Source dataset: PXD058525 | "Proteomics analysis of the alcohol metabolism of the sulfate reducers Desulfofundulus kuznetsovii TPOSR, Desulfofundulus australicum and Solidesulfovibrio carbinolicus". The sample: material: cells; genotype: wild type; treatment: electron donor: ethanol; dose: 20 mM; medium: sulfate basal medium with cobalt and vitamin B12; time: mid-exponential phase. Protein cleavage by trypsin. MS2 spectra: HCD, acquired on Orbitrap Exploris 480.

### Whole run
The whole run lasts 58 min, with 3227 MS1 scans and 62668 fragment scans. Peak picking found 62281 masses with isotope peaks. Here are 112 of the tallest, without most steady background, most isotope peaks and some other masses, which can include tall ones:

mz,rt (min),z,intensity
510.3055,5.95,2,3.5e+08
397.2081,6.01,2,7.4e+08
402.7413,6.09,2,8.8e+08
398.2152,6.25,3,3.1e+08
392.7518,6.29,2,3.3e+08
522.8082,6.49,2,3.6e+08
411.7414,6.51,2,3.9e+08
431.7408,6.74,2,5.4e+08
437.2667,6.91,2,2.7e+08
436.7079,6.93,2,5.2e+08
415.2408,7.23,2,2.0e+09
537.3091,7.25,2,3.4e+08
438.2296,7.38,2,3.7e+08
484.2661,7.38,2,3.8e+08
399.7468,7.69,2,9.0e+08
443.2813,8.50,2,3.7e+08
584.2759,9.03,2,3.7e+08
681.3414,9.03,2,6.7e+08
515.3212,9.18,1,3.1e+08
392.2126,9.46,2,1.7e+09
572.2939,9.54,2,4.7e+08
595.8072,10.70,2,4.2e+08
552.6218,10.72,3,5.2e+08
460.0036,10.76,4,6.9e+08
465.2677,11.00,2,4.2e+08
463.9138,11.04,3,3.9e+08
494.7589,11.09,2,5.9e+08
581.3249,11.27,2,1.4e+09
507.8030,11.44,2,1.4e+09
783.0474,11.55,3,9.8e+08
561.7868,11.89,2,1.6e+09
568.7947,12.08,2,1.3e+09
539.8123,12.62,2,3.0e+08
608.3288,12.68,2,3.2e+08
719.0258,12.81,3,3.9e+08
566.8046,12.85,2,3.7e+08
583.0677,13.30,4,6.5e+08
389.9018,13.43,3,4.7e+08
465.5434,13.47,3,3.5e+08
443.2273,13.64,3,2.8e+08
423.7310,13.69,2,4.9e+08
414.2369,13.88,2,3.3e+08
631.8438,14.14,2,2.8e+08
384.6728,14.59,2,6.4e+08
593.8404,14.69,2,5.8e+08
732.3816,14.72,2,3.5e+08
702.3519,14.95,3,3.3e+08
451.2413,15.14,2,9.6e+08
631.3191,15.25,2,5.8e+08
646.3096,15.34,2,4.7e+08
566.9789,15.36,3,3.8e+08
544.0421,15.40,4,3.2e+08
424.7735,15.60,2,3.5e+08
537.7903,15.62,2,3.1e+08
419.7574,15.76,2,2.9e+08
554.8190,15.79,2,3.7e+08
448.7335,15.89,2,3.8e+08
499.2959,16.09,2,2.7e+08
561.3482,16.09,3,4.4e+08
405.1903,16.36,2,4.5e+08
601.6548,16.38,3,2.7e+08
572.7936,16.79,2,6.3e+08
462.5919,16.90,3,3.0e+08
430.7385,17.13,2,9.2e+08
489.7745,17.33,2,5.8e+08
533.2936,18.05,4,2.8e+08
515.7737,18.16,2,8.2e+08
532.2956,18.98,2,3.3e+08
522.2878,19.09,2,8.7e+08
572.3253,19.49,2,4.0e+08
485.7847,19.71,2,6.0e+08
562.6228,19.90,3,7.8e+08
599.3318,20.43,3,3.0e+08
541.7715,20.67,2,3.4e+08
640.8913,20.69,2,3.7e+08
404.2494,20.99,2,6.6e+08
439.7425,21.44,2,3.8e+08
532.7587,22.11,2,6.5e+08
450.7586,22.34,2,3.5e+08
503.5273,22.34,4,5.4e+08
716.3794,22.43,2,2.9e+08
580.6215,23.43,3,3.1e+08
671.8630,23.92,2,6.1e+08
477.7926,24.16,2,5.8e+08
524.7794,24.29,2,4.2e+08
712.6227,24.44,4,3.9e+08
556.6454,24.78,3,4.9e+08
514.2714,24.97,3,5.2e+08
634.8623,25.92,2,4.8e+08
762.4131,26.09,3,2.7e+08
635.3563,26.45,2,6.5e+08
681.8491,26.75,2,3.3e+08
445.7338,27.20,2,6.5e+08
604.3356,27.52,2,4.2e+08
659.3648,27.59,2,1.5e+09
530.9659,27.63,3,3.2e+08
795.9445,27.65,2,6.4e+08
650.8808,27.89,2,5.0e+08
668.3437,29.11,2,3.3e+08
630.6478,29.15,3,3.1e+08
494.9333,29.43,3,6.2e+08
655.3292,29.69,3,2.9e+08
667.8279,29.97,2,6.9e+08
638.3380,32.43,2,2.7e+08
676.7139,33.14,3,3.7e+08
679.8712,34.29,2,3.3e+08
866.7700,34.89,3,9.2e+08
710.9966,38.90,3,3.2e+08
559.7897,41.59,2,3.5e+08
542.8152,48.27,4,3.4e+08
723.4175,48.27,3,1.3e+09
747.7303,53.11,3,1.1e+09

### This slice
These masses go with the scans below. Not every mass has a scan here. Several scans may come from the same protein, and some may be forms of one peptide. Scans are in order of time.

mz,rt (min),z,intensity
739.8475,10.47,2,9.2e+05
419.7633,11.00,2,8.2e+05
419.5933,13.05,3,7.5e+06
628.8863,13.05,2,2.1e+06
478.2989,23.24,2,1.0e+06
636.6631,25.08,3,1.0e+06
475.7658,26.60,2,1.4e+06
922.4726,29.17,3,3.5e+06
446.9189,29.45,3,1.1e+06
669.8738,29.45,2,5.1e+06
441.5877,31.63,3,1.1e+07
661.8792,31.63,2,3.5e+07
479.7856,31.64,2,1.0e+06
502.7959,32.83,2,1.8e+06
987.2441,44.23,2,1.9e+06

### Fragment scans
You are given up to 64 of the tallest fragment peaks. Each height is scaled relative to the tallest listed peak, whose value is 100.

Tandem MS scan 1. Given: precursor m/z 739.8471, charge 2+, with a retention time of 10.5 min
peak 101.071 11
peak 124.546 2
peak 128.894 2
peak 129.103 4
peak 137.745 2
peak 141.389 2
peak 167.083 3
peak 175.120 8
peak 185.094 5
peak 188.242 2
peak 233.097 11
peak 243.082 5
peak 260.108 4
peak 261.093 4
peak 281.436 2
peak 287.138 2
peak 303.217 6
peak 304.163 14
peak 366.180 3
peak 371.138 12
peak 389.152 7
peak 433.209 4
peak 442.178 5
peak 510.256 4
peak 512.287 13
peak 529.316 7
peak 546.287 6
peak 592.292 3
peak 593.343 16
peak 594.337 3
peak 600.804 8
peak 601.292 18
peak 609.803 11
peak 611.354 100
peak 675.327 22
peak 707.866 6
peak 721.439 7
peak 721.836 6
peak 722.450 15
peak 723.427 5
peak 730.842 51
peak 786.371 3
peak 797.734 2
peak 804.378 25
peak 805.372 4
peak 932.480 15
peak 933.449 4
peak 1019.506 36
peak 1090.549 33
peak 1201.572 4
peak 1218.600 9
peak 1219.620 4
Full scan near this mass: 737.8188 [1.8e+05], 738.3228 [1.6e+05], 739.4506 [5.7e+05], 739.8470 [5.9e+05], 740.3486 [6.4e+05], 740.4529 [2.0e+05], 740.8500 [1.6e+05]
Assigned peaks: 730.842 [prec-H2O^2]; 1019.506 [y_8]; 1090.549 [y_9]; 804.378 [y_6]; 675.327 [y_5]; 601.292 [y_10-NH3^2]; 932.480 [y_7]; 304.163 [y_2]; 371.138 [b_3-H2O]; 233.097 [a_2]; 609.803 [y_10^2]; 101.071 [immonium Q]; 1218.600 [y_10]; 175.120 [y_1]; 600.804 [y_10-H2O^2]; 389.152 [b_3]; 546.287 [y_4]; 442.178 [b_4-H2O]; 243.082 [b_2-H2O]; 260.108 [int(MQ)]; 510.256 [y_8^2]; 433.209 [y_3]; 1201.572 [y_10-NH3]; 261.093 [b_2]; 786.371 [y_6-H2O]; 287.138 [y_2-NH3]
Putative IDs: {"EMQASKEELEER": "high, 99%"}

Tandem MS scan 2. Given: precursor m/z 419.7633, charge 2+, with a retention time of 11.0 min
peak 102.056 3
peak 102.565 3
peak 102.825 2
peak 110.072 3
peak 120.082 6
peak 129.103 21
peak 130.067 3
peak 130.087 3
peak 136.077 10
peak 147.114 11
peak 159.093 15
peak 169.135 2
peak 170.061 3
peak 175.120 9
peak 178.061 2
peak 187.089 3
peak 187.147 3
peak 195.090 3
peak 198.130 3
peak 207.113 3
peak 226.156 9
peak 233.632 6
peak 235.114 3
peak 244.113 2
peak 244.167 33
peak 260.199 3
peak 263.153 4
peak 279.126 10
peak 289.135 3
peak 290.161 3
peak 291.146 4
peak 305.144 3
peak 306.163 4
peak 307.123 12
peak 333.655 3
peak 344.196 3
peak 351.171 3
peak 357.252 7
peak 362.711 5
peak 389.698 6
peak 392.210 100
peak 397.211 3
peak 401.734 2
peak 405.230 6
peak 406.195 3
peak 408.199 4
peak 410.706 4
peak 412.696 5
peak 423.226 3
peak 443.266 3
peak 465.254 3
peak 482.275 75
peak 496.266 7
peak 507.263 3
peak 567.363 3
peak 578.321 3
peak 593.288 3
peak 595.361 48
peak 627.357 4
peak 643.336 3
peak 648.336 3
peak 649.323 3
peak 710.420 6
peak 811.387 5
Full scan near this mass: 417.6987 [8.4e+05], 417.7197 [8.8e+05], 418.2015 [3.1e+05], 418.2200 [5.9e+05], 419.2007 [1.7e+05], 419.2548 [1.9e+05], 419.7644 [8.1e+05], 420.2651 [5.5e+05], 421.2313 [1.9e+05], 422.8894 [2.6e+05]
Assigned peaks: 482.275 [b_4]; 595.361 [b_5]; 244.167 [y_2]; 129.103 [y_1-H2O]; 147.114 [y_1]; 226.156 [y_2-H2O]; 357.252 [y_3]; 130.087 [y_1-NH3]; 567.363 [a_5]
Putative IDs: {"RPIDIPK": "medium, 70%"}

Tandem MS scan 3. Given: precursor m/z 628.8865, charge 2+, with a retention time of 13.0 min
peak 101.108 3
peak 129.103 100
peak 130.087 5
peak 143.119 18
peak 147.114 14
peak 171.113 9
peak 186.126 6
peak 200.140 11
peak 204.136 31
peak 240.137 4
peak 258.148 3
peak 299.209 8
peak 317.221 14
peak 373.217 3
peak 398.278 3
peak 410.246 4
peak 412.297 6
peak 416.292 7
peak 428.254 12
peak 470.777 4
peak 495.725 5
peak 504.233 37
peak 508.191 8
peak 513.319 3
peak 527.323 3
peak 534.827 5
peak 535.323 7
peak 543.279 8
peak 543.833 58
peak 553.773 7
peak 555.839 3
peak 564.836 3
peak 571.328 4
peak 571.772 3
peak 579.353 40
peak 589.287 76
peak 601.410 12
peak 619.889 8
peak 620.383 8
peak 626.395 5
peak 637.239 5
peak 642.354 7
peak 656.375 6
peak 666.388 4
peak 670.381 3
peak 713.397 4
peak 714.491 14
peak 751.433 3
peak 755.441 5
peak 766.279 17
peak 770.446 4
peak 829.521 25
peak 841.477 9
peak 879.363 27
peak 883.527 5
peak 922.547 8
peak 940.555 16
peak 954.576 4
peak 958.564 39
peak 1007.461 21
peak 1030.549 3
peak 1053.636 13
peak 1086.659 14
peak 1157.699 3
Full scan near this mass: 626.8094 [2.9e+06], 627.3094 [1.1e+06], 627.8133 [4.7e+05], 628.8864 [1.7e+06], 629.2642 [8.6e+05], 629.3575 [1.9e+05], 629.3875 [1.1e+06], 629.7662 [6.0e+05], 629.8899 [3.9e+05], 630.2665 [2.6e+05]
Assigned peaks: 129.103 [y_1-H2O]; 543.833 [y_10^2]; 579.353 [y_11^2]; 958.564 [y_9]; 204.136 [y_2]; 829.521 [y_8]; 143.119 [a_2]; 940.555 [b_9]; 1086.659 [y_10]; 714.491 [y_7]; 317.221 [y_3]; 147.114 [y_1]; 1053.636 [b_10]; 601.410 [y_6]; 428.254 [b_4]; 200.140 [int(AK)]; 171.113 [b_2]; 841.477 [b_8]; 922.547 [b_9-H2O]; 543.279 [b_5]; 299.209 [b_3]; 535.323 [y_10-NH3^2]; 416.292 [y_4]; 186.126 [y_2-H2O]; 534.827 [y_10-H2O^2]; 130.087 [y_1-NH3]; 240.137 [int(KE-H2O)]; 410.246 [b_4-H2O]; 470.777 [b_9^2]; 101.108 [immonium K]; 1157.699 [y_11]; 527.323 [b_10^2]; 258.148 [int(KE)]; 555.839 [b_11^2]; 398.278 [y_4-H2O]
Putative IDs: {"VAKEDLGKVIGK": "high, 99%"}

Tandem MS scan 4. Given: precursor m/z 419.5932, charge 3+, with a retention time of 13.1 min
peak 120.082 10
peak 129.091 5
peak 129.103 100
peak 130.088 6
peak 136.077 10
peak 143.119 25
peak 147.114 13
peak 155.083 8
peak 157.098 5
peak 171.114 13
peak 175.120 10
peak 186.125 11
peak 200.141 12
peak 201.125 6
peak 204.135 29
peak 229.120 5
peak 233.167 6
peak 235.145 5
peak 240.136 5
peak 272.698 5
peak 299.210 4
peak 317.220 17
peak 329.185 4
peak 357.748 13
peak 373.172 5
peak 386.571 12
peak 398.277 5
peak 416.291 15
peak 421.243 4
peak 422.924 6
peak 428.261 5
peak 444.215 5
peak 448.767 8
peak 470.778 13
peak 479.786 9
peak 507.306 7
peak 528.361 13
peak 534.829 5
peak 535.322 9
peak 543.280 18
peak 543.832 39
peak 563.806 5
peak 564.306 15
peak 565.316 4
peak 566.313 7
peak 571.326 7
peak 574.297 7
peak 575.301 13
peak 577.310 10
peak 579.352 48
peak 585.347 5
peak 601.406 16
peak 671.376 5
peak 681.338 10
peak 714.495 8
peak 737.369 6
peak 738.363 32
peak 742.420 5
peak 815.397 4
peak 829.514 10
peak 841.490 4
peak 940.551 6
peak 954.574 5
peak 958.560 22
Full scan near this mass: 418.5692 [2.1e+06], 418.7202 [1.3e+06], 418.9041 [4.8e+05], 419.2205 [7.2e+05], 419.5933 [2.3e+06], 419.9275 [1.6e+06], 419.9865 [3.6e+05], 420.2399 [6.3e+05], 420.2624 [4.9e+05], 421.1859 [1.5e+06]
Same neutral mass as scan 3, in a different charge state and at about the same time. Recurring here: scan 3's y_3, y_4, y_6, y_7, y_8, y_9, y_10^2 and y_11^2.
Assigned peaks: 129.103 [y_1-H2O]; 579.352 [y_11^2]; 543.832 [y_10^2]; 204.135 [y_2]; 143.119 [a_2]; 958.560 [y_9]; 543.280 [b_5]; 317.220 [y_3]; 601.406 [y_6]; 416.291 [y_4]; 171.114 [b_2]; 147.114 [y_1]; 357.748 [y_7^2]; 470.778 [b_9^2]; 386.571 [y_11^3]; 200.141 [int(AK)]; 186.125 [y_2-H2O]; 829.514 [y_8]; 535.322 [y_10-NH3^2]; 479.786 [y_9^2]; 714.495 [y_7]; 130.088 [y_1-NH3]; 940.551 [b_9]; 201.125 [int(DL-CO)]; 373.172 [int(KED)]; 272.698 [y_5^2]; 398.277 [y_4-H2O]; 534.829 [y_10-H2O^2]; 444.215 [int(AKED)]; 229.120 [int(DL)]; 421.243 [b_8^2]; 841.490 [b_8]; 329.185 [int(AKE)]; 299.210 [b_3]
Putative IDs: {"VAKEDLGKVIGK": "high, 99%"}

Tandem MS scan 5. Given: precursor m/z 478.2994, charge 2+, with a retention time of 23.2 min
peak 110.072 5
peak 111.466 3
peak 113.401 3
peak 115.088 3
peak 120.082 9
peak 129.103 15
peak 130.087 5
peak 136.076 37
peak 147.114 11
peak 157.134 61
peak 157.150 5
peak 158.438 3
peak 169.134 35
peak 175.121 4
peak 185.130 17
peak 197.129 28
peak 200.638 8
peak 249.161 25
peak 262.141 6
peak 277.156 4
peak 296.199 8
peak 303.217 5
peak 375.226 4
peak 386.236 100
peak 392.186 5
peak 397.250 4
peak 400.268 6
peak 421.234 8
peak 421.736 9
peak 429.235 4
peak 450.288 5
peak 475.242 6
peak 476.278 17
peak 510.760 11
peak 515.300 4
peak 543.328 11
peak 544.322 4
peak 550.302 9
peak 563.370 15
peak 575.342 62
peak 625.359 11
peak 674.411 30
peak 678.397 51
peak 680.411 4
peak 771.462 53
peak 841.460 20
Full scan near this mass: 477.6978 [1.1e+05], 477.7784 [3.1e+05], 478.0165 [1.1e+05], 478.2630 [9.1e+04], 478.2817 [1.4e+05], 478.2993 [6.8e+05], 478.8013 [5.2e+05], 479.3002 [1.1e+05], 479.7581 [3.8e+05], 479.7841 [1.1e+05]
Assigned peaks: 386.236 [y_7^2]; 575.342 [y_5]; 157.134 [a_2]; 771.462 [y_7]; 169.134 [int(PV-CO)]; 674.411 [y_6]; 197.129 [int(PV)]; 185.130 [b_2]; 476.278 [y_4]; 129.103 [y_1-H2O]; 147.114 [y_1]; 625.359 [int(PVVTLD)]; 296.199 [int(PVV)]; 262.141 [y_2]; 130.087 [y_1-NH3]; 375.226 [y_3]; 429.235 [int(VTLD)]; 397.250 [int(PVVT)]
Putative IDs: {"AIPVVTLDK": "high, 99%"}

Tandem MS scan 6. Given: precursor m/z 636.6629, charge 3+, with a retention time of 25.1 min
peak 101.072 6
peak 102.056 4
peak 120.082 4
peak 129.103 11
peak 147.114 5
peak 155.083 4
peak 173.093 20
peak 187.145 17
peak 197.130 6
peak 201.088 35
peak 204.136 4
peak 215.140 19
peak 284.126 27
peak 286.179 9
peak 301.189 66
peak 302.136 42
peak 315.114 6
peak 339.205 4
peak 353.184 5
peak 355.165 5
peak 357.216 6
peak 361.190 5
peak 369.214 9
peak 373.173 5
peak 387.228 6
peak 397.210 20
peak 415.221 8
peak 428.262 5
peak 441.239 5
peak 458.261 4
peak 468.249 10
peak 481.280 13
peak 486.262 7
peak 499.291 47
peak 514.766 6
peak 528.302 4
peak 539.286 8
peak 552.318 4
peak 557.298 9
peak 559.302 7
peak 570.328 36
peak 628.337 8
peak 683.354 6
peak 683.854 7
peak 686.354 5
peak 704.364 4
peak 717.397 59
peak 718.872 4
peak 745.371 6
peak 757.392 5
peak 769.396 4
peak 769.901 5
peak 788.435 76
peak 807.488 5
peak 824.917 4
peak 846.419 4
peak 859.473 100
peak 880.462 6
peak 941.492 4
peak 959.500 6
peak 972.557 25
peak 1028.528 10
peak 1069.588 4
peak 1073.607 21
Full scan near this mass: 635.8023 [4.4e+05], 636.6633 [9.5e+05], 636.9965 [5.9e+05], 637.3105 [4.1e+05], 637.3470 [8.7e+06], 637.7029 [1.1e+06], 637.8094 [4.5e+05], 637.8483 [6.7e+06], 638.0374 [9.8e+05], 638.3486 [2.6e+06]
Assigned peaks: 215.140 [a_2]; 481.280 [y_4-NH3]; 129.103 [y_1-H2O]; 683.854 [y_12^2 iso1]; 101.072 [immonium Q]; 880.462 [y_8]; 683.354 [y_12^2]; 147.114 [y_1]; 353.184 [b_3-H2O]; 769.901 [y_14^2 iso1]; 718.872 [y_13^2]; 769.396 [y_14^2]; 102.056 [a_1]; 824.917 [y_15-NH3^2]
Putative IDs: {"ELQTAGWEIASHSLTHK": "fairly high, 90%"}
Probable second peptide in the scan: AETLAAFAPTPGK, 2+, precursor 637.35. Ions: 201.088 [b_2]; 204.136 [y_2]; 301.189 [y_3]; 302.136 [b_3]; 415.221 [b_4]; 486.262 [b_5]; 499.291 [y_5]; 557.298 [b_6]; 570.328 [y_6]; 704.364 [b_7]; 717.397 [y_7]; 788.435 [y_8]; 859.473 [y_9]; 972.557 [y_10]; 1073.607 [y_11]

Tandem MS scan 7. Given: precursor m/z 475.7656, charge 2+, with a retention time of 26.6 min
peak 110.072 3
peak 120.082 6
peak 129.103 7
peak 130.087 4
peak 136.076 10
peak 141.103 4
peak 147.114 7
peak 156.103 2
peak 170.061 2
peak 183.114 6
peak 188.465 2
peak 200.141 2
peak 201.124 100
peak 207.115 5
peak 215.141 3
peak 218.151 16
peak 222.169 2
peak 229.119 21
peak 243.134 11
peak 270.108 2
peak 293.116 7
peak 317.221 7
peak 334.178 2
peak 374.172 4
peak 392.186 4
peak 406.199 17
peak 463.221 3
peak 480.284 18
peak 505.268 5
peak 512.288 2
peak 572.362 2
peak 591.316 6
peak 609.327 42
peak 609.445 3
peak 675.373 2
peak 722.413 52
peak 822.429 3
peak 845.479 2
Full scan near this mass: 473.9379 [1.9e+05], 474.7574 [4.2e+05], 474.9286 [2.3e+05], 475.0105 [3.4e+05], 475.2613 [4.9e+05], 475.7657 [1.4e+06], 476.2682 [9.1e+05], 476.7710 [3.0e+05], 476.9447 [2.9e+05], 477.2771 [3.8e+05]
Assigned peaks: 201.124 [a_2]; 722.413 [y_6]; 609.327 [y_5]; 229.119 [b_2]; 480.284 [y_4]; 406.199 [int(IEY)]; 218.151 [y_2]; 243.134 [int(IE)]; 136.076 [immonium Y]; 317.221 [y_3]; 147.114 [y_1]; 293.116 [int(EY)]; 129.103 [y_1-H2O]; 591.316 [y_5-H2O]; 505.268 [int(IEYV)]; 374.172 [int(EYV-H2O)]; 392.186 [int(EYV)]; 130.087 [y_1-NH3]; 215.141 [int(IE-CO)]; 463.221 [int(EYVA)]; 200.141 [y_2-H2O]; 334.178 [int(YVA)]
Putative IDs: {"DLIEYVAK": "high, 99%"}

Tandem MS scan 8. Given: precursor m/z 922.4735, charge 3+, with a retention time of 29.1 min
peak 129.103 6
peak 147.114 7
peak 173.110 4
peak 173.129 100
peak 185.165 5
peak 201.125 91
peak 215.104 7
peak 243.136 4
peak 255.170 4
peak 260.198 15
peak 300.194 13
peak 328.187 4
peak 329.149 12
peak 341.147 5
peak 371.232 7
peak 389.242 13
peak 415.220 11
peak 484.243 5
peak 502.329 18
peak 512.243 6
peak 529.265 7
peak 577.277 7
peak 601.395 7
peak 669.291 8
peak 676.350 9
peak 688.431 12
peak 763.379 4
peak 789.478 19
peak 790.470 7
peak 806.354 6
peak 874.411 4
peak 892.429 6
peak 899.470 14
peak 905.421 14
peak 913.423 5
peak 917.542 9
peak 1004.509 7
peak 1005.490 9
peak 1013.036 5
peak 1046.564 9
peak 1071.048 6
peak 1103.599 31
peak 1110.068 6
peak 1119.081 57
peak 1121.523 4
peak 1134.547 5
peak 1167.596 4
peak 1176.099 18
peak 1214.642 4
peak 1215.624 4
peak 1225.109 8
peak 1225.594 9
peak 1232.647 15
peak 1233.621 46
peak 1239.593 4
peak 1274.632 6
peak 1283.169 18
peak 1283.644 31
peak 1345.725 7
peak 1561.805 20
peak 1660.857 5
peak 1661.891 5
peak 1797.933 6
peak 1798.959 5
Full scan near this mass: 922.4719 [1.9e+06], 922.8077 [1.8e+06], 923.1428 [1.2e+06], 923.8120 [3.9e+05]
Assigned peaks: 173.129 [a_2]; 201.125 [b_2]; 1119.081 [y_20^2]; 1233.621 [y_22^2]; 1103.599 [y_10]; 1561.805 [y_14]; 789.478 [y_7]; 1176.099 [y_21^2]; 502.329 [y_4]; 1232.647 [y_11]; 260.198 [y_2]; 899.470 [y_16^2]; 300.194 [b_3]; 389.242 [y_3]; 688.431 [y_6]; 329.149 [int(VDN)]; 415.220 [b_4]; 917.542 [y_8]; 676.350 [int(PDQVHV)]; 1225.109 [y_22-NH3^2]; 215.104 [int(VD)]; 371.232 [y_3-H2O]; 577.277 [int(PDQVH)]; 1345.725 [y_12]; 147.114 [y_1]; 1004.509 [y_18-NH3^2]; 601.395 [y_5]; 529.265 [b_5]; 1797.933 [y_16]; 1110.068 [y_20-H2O^2]; 512.243 [b_5-NH3]; 129.103 [y_1-H2O]; 1274.632 [y_23-NH3^2]; 1660.857 [y_15]; 341.147 [int(PDQ)]; 1013.036 [y_18^2]; 243.136 [int(EI)]; 328.187 [int(LVD)]; 1167.596 [y_21-NH3^2]; 1214.642 [y_11-H2O]; 1215.624 [y_11-NH3]
Putative IDs: {"SLVDNPDQVHVSEIEGEQTSVIELK": "high, 99%"}

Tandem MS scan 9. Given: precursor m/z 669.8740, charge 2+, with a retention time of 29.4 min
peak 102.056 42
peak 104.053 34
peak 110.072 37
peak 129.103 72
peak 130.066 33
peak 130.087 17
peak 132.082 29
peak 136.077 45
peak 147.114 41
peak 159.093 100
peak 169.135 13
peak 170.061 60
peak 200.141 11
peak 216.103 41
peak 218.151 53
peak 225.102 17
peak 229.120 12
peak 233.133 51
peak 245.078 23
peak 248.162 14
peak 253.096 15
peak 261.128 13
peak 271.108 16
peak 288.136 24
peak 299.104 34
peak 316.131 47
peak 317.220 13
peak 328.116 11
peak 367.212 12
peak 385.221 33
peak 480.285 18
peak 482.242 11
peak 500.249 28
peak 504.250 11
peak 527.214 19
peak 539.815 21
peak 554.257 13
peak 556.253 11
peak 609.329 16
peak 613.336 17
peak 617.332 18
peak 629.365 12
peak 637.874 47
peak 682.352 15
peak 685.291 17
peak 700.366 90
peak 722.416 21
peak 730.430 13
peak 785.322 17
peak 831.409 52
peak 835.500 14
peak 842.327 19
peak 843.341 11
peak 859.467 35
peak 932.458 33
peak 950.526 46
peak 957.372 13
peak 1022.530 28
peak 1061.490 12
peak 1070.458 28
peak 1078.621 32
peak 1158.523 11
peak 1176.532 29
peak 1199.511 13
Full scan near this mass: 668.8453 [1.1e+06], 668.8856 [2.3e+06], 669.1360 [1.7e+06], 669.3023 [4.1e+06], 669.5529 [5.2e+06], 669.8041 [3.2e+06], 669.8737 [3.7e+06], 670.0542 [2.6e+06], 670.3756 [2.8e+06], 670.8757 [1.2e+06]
Relative to scan 7, this peptide measures about 388.22 Da heavier. The peaks in common include that scan's y_1, y_2, y_3, y_4, y_5 and y_6. Shifted by that mass: that scan's b_2 to 617.332 (b_5 here).
Assigned peaks: 129.103 [y_1-H2O]; 218.151 [y_2]; 233.133 [a_2]; 637.874 [prec-CH4SO^2]; 950.526 [y_8]; 136.077 [immonium Y]; 102.056 [immonium E]; 147.114 [y_1]; 859.467 [b_7]; 104.053 [immonium M]; 1078.621 [y_9]; 1022.530 [b_8]; 539.815 [y_9^2]; 722.416 [y_6]; 480.285 [y_4]; 617.332 [b_5]; 130.087 [y_1-NH3]; 609.329 [y_5]; 835.500 [y_7]; 317.220 [y_3]; 261.128 [b_2]; 200.141 [y_2-H2O]; 504.250 [b_4]
Putative IDs: {"M(ox)LKDLIEYVAK": "high, 99%"}
Probable second peptide in the scan: WEIDPSHAYNDGIDETMSIDHTK, 4+, precursor 669.30. Ions: 248.162 [y_2]; 316.131 [b_2]; 385.221 [y_3]; 500.249 [y_4]; 613.336 [y_5]; 700.366 [y_6]; 831.409 [y_7]; 932.458 [y_8]; 1176.532 [y_10]

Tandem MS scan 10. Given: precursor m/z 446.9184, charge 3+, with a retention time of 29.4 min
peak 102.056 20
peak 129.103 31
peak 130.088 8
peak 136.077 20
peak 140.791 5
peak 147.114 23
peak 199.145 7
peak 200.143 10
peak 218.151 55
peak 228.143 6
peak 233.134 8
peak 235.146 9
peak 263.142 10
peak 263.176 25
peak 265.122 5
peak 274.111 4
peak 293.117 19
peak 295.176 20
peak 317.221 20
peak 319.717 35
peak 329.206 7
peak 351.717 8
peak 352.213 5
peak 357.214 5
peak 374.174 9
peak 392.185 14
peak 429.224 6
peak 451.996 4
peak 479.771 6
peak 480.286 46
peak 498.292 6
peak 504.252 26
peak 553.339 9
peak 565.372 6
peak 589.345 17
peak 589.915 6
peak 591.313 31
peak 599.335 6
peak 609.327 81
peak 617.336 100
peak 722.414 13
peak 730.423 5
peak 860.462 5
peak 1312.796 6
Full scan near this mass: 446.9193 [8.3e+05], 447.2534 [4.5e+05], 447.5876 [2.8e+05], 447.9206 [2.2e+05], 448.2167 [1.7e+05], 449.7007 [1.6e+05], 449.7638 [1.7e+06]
Same neutral mass as scan 9, at another charge and at about the same time. Recurring here: that scan's b_4, b_5, y_1, y_2, y_3, y_4, y_5 and y_6.
Assigned peaks: 617.336 [b_5]; 609.327 [y_5]; 218.151 [y_2]; 480.286 [y_4]; 591.313 [y_5-H2O]; 129.103 [y_1-H2O]; 504.252 [b_4]; 147.114 [y_1]; 136.077 [immonium Y]; 317.221 [y_3]; 102.056 [immonium E]; 293.117 [int(EY)]; 589.345 [a_5]; 392.185 [int(EYV)]; 722.414 [y_6]; 200.143 [y_2-H2O]; 263.142 [int(YV)]; 553.339 [b_5-CH4SO]; 374.174 [int(EYV-H2O)]; 235.146 [int(YV-CO)]; 233.134 [a_2]; 130.088 [y_1-NH3]; 265.122 [int(EY-CO)]; 357.214 [int(LKD)]; 730.423 [b_6]
Putative IDs: {"M(ox)LKDLIEYVAK": "high, 99%"}

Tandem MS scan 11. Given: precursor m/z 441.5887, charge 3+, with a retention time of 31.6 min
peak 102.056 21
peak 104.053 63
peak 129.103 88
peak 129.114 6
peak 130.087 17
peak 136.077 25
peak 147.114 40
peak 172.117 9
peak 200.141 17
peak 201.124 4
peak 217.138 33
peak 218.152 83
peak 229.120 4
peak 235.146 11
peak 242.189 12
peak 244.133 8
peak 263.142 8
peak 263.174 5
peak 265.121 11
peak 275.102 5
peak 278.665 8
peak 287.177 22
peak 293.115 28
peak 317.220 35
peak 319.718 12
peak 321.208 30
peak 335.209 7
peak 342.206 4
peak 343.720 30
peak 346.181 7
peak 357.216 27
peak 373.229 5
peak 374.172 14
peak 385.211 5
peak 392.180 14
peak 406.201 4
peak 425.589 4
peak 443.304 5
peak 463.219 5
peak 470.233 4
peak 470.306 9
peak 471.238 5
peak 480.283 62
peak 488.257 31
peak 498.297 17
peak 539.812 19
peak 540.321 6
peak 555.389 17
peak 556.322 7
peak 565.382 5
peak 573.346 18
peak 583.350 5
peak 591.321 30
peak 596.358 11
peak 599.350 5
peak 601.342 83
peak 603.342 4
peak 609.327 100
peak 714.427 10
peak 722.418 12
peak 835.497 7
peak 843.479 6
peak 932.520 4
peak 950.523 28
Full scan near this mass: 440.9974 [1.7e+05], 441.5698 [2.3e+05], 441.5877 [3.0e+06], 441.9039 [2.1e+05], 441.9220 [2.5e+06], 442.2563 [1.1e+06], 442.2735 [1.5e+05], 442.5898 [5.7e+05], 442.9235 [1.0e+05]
Relative to scan 10, the neutral mass is about 15.99 Da lighter. Shared peaks include that scan's y_1, y_2, y_3, y_4, y_5 and y_6. Moved by the same mass: that scan's b_4 to 488.257, b_5 to 601.342, b_6 to 714.427.
Assigned peaks: 609.327 [y_5]; 129.103 [y_1-H2O]; 218.152 [y_2]; 601.342 [b_5]; 104.053 [immonium M]; 480.283 [y_4]; 147.114 [y_1]; 317.220 [y_3]; 217.138 [a_2]; 488.257 [b_4]; 591.321 [y_5-H2O]; 293.115 [int(EY)]; 950.523 [y_8]; 357.216 [int(LKD)]; 136.077 [immonium Y]; 102.056 [immonium E]; 539.812 [y_9^2]; 573.346 [a_5]; 130.087 [y_1-NH3]; 200.141 [y_2-H2O]; 242.189 [int(LK)]; 722.418 [y_6]; 235.146 [int(YV-CO)]; 596.358 [y_10^2]; 265.121 [int(EY-CO)]; 714.427 [b_6]; 263.142 [int(YV)]; 244.133 [int(KD)]; 835.497 [y_7]; 843.479 [b_7]; 275.102 [int(EY-H2O)]; 373.229 [b_3]; 463.219 [int(EYVA)]; 932.520 [y_8-H2O]; 201.124 [y_2-NH3]; 342.206 [int(DLI)]; 406.201 [int(IEY)]; 229.120 [int(DL)]
Putative IDs: {"MLKDLIEYVAK": "high, 99%"}

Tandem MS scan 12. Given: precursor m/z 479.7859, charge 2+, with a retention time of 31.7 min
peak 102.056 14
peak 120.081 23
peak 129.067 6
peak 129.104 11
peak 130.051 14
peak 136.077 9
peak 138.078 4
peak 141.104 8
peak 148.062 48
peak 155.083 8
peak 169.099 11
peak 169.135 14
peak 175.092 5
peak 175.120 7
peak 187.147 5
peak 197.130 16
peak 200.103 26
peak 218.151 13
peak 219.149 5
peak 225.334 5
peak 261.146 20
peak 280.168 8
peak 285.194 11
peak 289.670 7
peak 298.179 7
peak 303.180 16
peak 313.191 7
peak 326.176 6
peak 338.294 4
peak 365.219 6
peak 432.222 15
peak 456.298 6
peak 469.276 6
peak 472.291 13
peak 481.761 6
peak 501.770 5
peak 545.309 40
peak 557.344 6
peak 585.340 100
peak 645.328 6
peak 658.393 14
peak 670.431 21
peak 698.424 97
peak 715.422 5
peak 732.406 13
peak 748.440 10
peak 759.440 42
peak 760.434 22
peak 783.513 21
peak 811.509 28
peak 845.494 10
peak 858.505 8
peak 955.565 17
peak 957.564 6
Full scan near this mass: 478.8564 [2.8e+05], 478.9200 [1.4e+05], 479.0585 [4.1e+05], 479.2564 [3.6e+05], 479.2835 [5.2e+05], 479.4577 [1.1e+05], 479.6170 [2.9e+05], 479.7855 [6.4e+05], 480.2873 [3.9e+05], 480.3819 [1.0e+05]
Assigned peaks: 585.340 [b_5]; 698.424 [b_6]; 148.062 [y_1]; 811.509 [b_7]; 670.431 [a_6]; 783.513 [a_7]; 261.146 [y_2]; 130.051 [y_1-H2O]; 102.056 [immonium E]; 456.298 [b_4]; 557.344 [a_5]; 715.422 [y_6]
Putative IDs: {"RSVLEILE": "high, 99%"}
Probable second peptide in the scan: AGALPAPVTILEQR, 3+, precursor 479.28. Ions: 129.067 [b_2]; 175.120 [y_1]; 200.103 [b_3]; 303.180 [y_2]; 313.191 [b_4]; 432.222 [y_3]; 545.309 [y_4]; 658.393 [y_5]; 759.440 [y_6]; 858.505 [y_7]; 955.565 [y_8]

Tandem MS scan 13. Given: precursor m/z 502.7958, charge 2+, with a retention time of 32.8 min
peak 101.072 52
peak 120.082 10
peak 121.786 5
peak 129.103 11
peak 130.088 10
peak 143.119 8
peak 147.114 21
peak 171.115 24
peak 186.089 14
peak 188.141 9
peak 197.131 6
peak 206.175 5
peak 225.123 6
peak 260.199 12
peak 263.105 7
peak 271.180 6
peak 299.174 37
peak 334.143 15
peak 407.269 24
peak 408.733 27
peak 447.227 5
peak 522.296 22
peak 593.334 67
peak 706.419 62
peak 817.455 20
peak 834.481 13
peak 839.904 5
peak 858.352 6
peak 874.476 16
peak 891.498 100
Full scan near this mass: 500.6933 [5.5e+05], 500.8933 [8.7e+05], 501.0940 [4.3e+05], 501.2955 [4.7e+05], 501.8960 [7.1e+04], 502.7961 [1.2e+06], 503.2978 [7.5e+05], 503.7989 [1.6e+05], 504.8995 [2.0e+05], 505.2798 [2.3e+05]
Assigned peaks: 891.498 [y_8]; 593.334 [y_5]; 706.419 [y_6]; 101.072 [immonium Q]; 299.174 [b_3]; 171.115 [b_2]; 407.269 [y_3]; 522.296 [y_4]; 147.114 [y_1]; 817.455 [y_7-NH3]; 874.476 [y_8-NH3]; 334.143 [int(ADF)]; 186.089 [int(GQ)]; 834.481 [y_7]; 260.199 [y_2]; 129.103 [y_1-H2O]; 130.088 [y_1-NH3]; 120.082 [immonium F]; 143.119 [a_2]; 263.105 [int(DF)]; 271.180 [a_3]; 447.227 [int(LADF)]
Putative IDs: {"LGQLADFLK": "high, 99%"}

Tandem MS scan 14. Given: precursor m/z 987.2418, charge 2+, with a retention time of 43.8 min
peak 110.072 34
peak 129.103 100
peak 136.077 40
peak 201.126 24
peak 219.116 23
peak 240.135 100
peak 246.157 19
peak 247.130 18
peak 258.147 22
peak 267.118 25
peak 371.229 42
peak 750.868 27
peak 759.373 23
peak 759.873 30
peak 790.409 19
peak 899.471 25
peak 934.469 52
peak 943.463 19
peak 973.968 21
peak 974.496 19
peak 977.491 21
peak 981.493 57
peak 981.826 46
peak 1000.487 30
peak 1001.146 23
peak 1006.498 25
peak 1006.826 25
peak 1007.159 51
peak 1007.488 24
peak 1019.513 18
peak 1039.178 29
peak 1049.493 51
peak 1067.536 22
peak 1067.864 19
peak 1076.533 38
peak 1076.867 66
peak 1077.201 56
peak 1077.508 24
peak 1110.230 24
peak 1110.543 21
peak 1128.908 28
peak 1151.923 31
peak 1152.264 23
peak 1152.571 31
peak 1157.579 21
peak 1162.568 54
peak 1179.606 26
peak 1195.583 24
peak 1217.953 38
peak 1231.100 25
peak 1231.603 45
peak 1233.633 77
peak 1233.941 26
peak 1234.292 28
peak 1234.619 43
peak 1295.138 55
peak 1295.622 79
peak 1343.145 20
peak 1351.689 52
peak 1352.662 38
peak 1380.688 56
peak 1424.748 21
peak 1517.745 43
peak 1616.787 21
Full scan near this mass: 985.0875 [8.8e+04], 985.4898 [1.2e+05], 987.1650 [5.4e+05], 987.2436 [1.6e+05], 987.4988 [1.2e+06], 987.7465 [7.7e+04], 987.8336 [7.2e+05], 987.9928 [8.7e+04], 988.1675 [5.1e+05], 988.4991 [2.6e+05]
Assigned peaks: no assignments
Putative IDs: no reliable match

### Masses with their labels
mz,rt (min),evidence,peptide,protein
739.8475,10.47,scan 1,EMQASKEELEER,Polysaccharide deacetylase (A0A4P6HNT7)
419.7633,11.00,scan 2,RPIDIPK (uncertain),"Polysaccharide deacetylase (A0A4P6HNT7), if the peptide is right"
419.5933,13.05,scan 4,VAKEDLGKVIGK,khpA
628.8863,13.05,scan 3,VAKEDLGKVIGK,khpA
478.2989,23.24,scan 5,AIPVVTLDK,Polysaccharide deacetylase (A0A4P6HNT7)
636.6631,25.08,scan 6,ELQTAGWEIASHSLTHK,Polysaccharide deacetylase (A0A4P6HNT7)
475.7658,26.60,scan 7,DLIEYVAK,khpA
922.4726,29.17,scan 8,SLVDNPDQVHVSEIEGEQTSVIELK,khpA
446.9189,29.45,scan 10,M(ox)LKDLIEYVAK,khpA
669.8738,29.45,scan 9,M(ox)LKDLIEYVAK,khpA
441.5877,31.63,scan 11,MLKDLIEYVAK,khpA
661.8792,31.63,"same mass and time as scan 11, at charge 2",MLKDLIEYVAK,khpA
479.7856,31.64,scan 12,RSVLEILE,khpA
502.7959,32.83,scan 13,LGQLADFLK,Polysaccharide deacetylase (A0A4P6HNT7)
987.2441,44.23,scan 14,unassigned,-

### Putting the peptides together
- Scans 1, 5, 6 and 13: 4 peptides of Polysaccharide deacetylase (C3Y92_14265, A0A4P6HNT7, Solidesulfovibrio carbinolicus). These scans cover residues 86-102, 196-207, 304-312 and 315-323 of its 337 residues. Scan 2 may belong here too.
- Scans 3, 4, 7, 8, 9, 10, 11 and 12: 5 peptides of RNA-binding protein KhpA (khpA, A0A4P6HHH5, Solidesulfovibrio carbinolicus). These scans cover residues 1-48 and 70-77 of its 77 residues.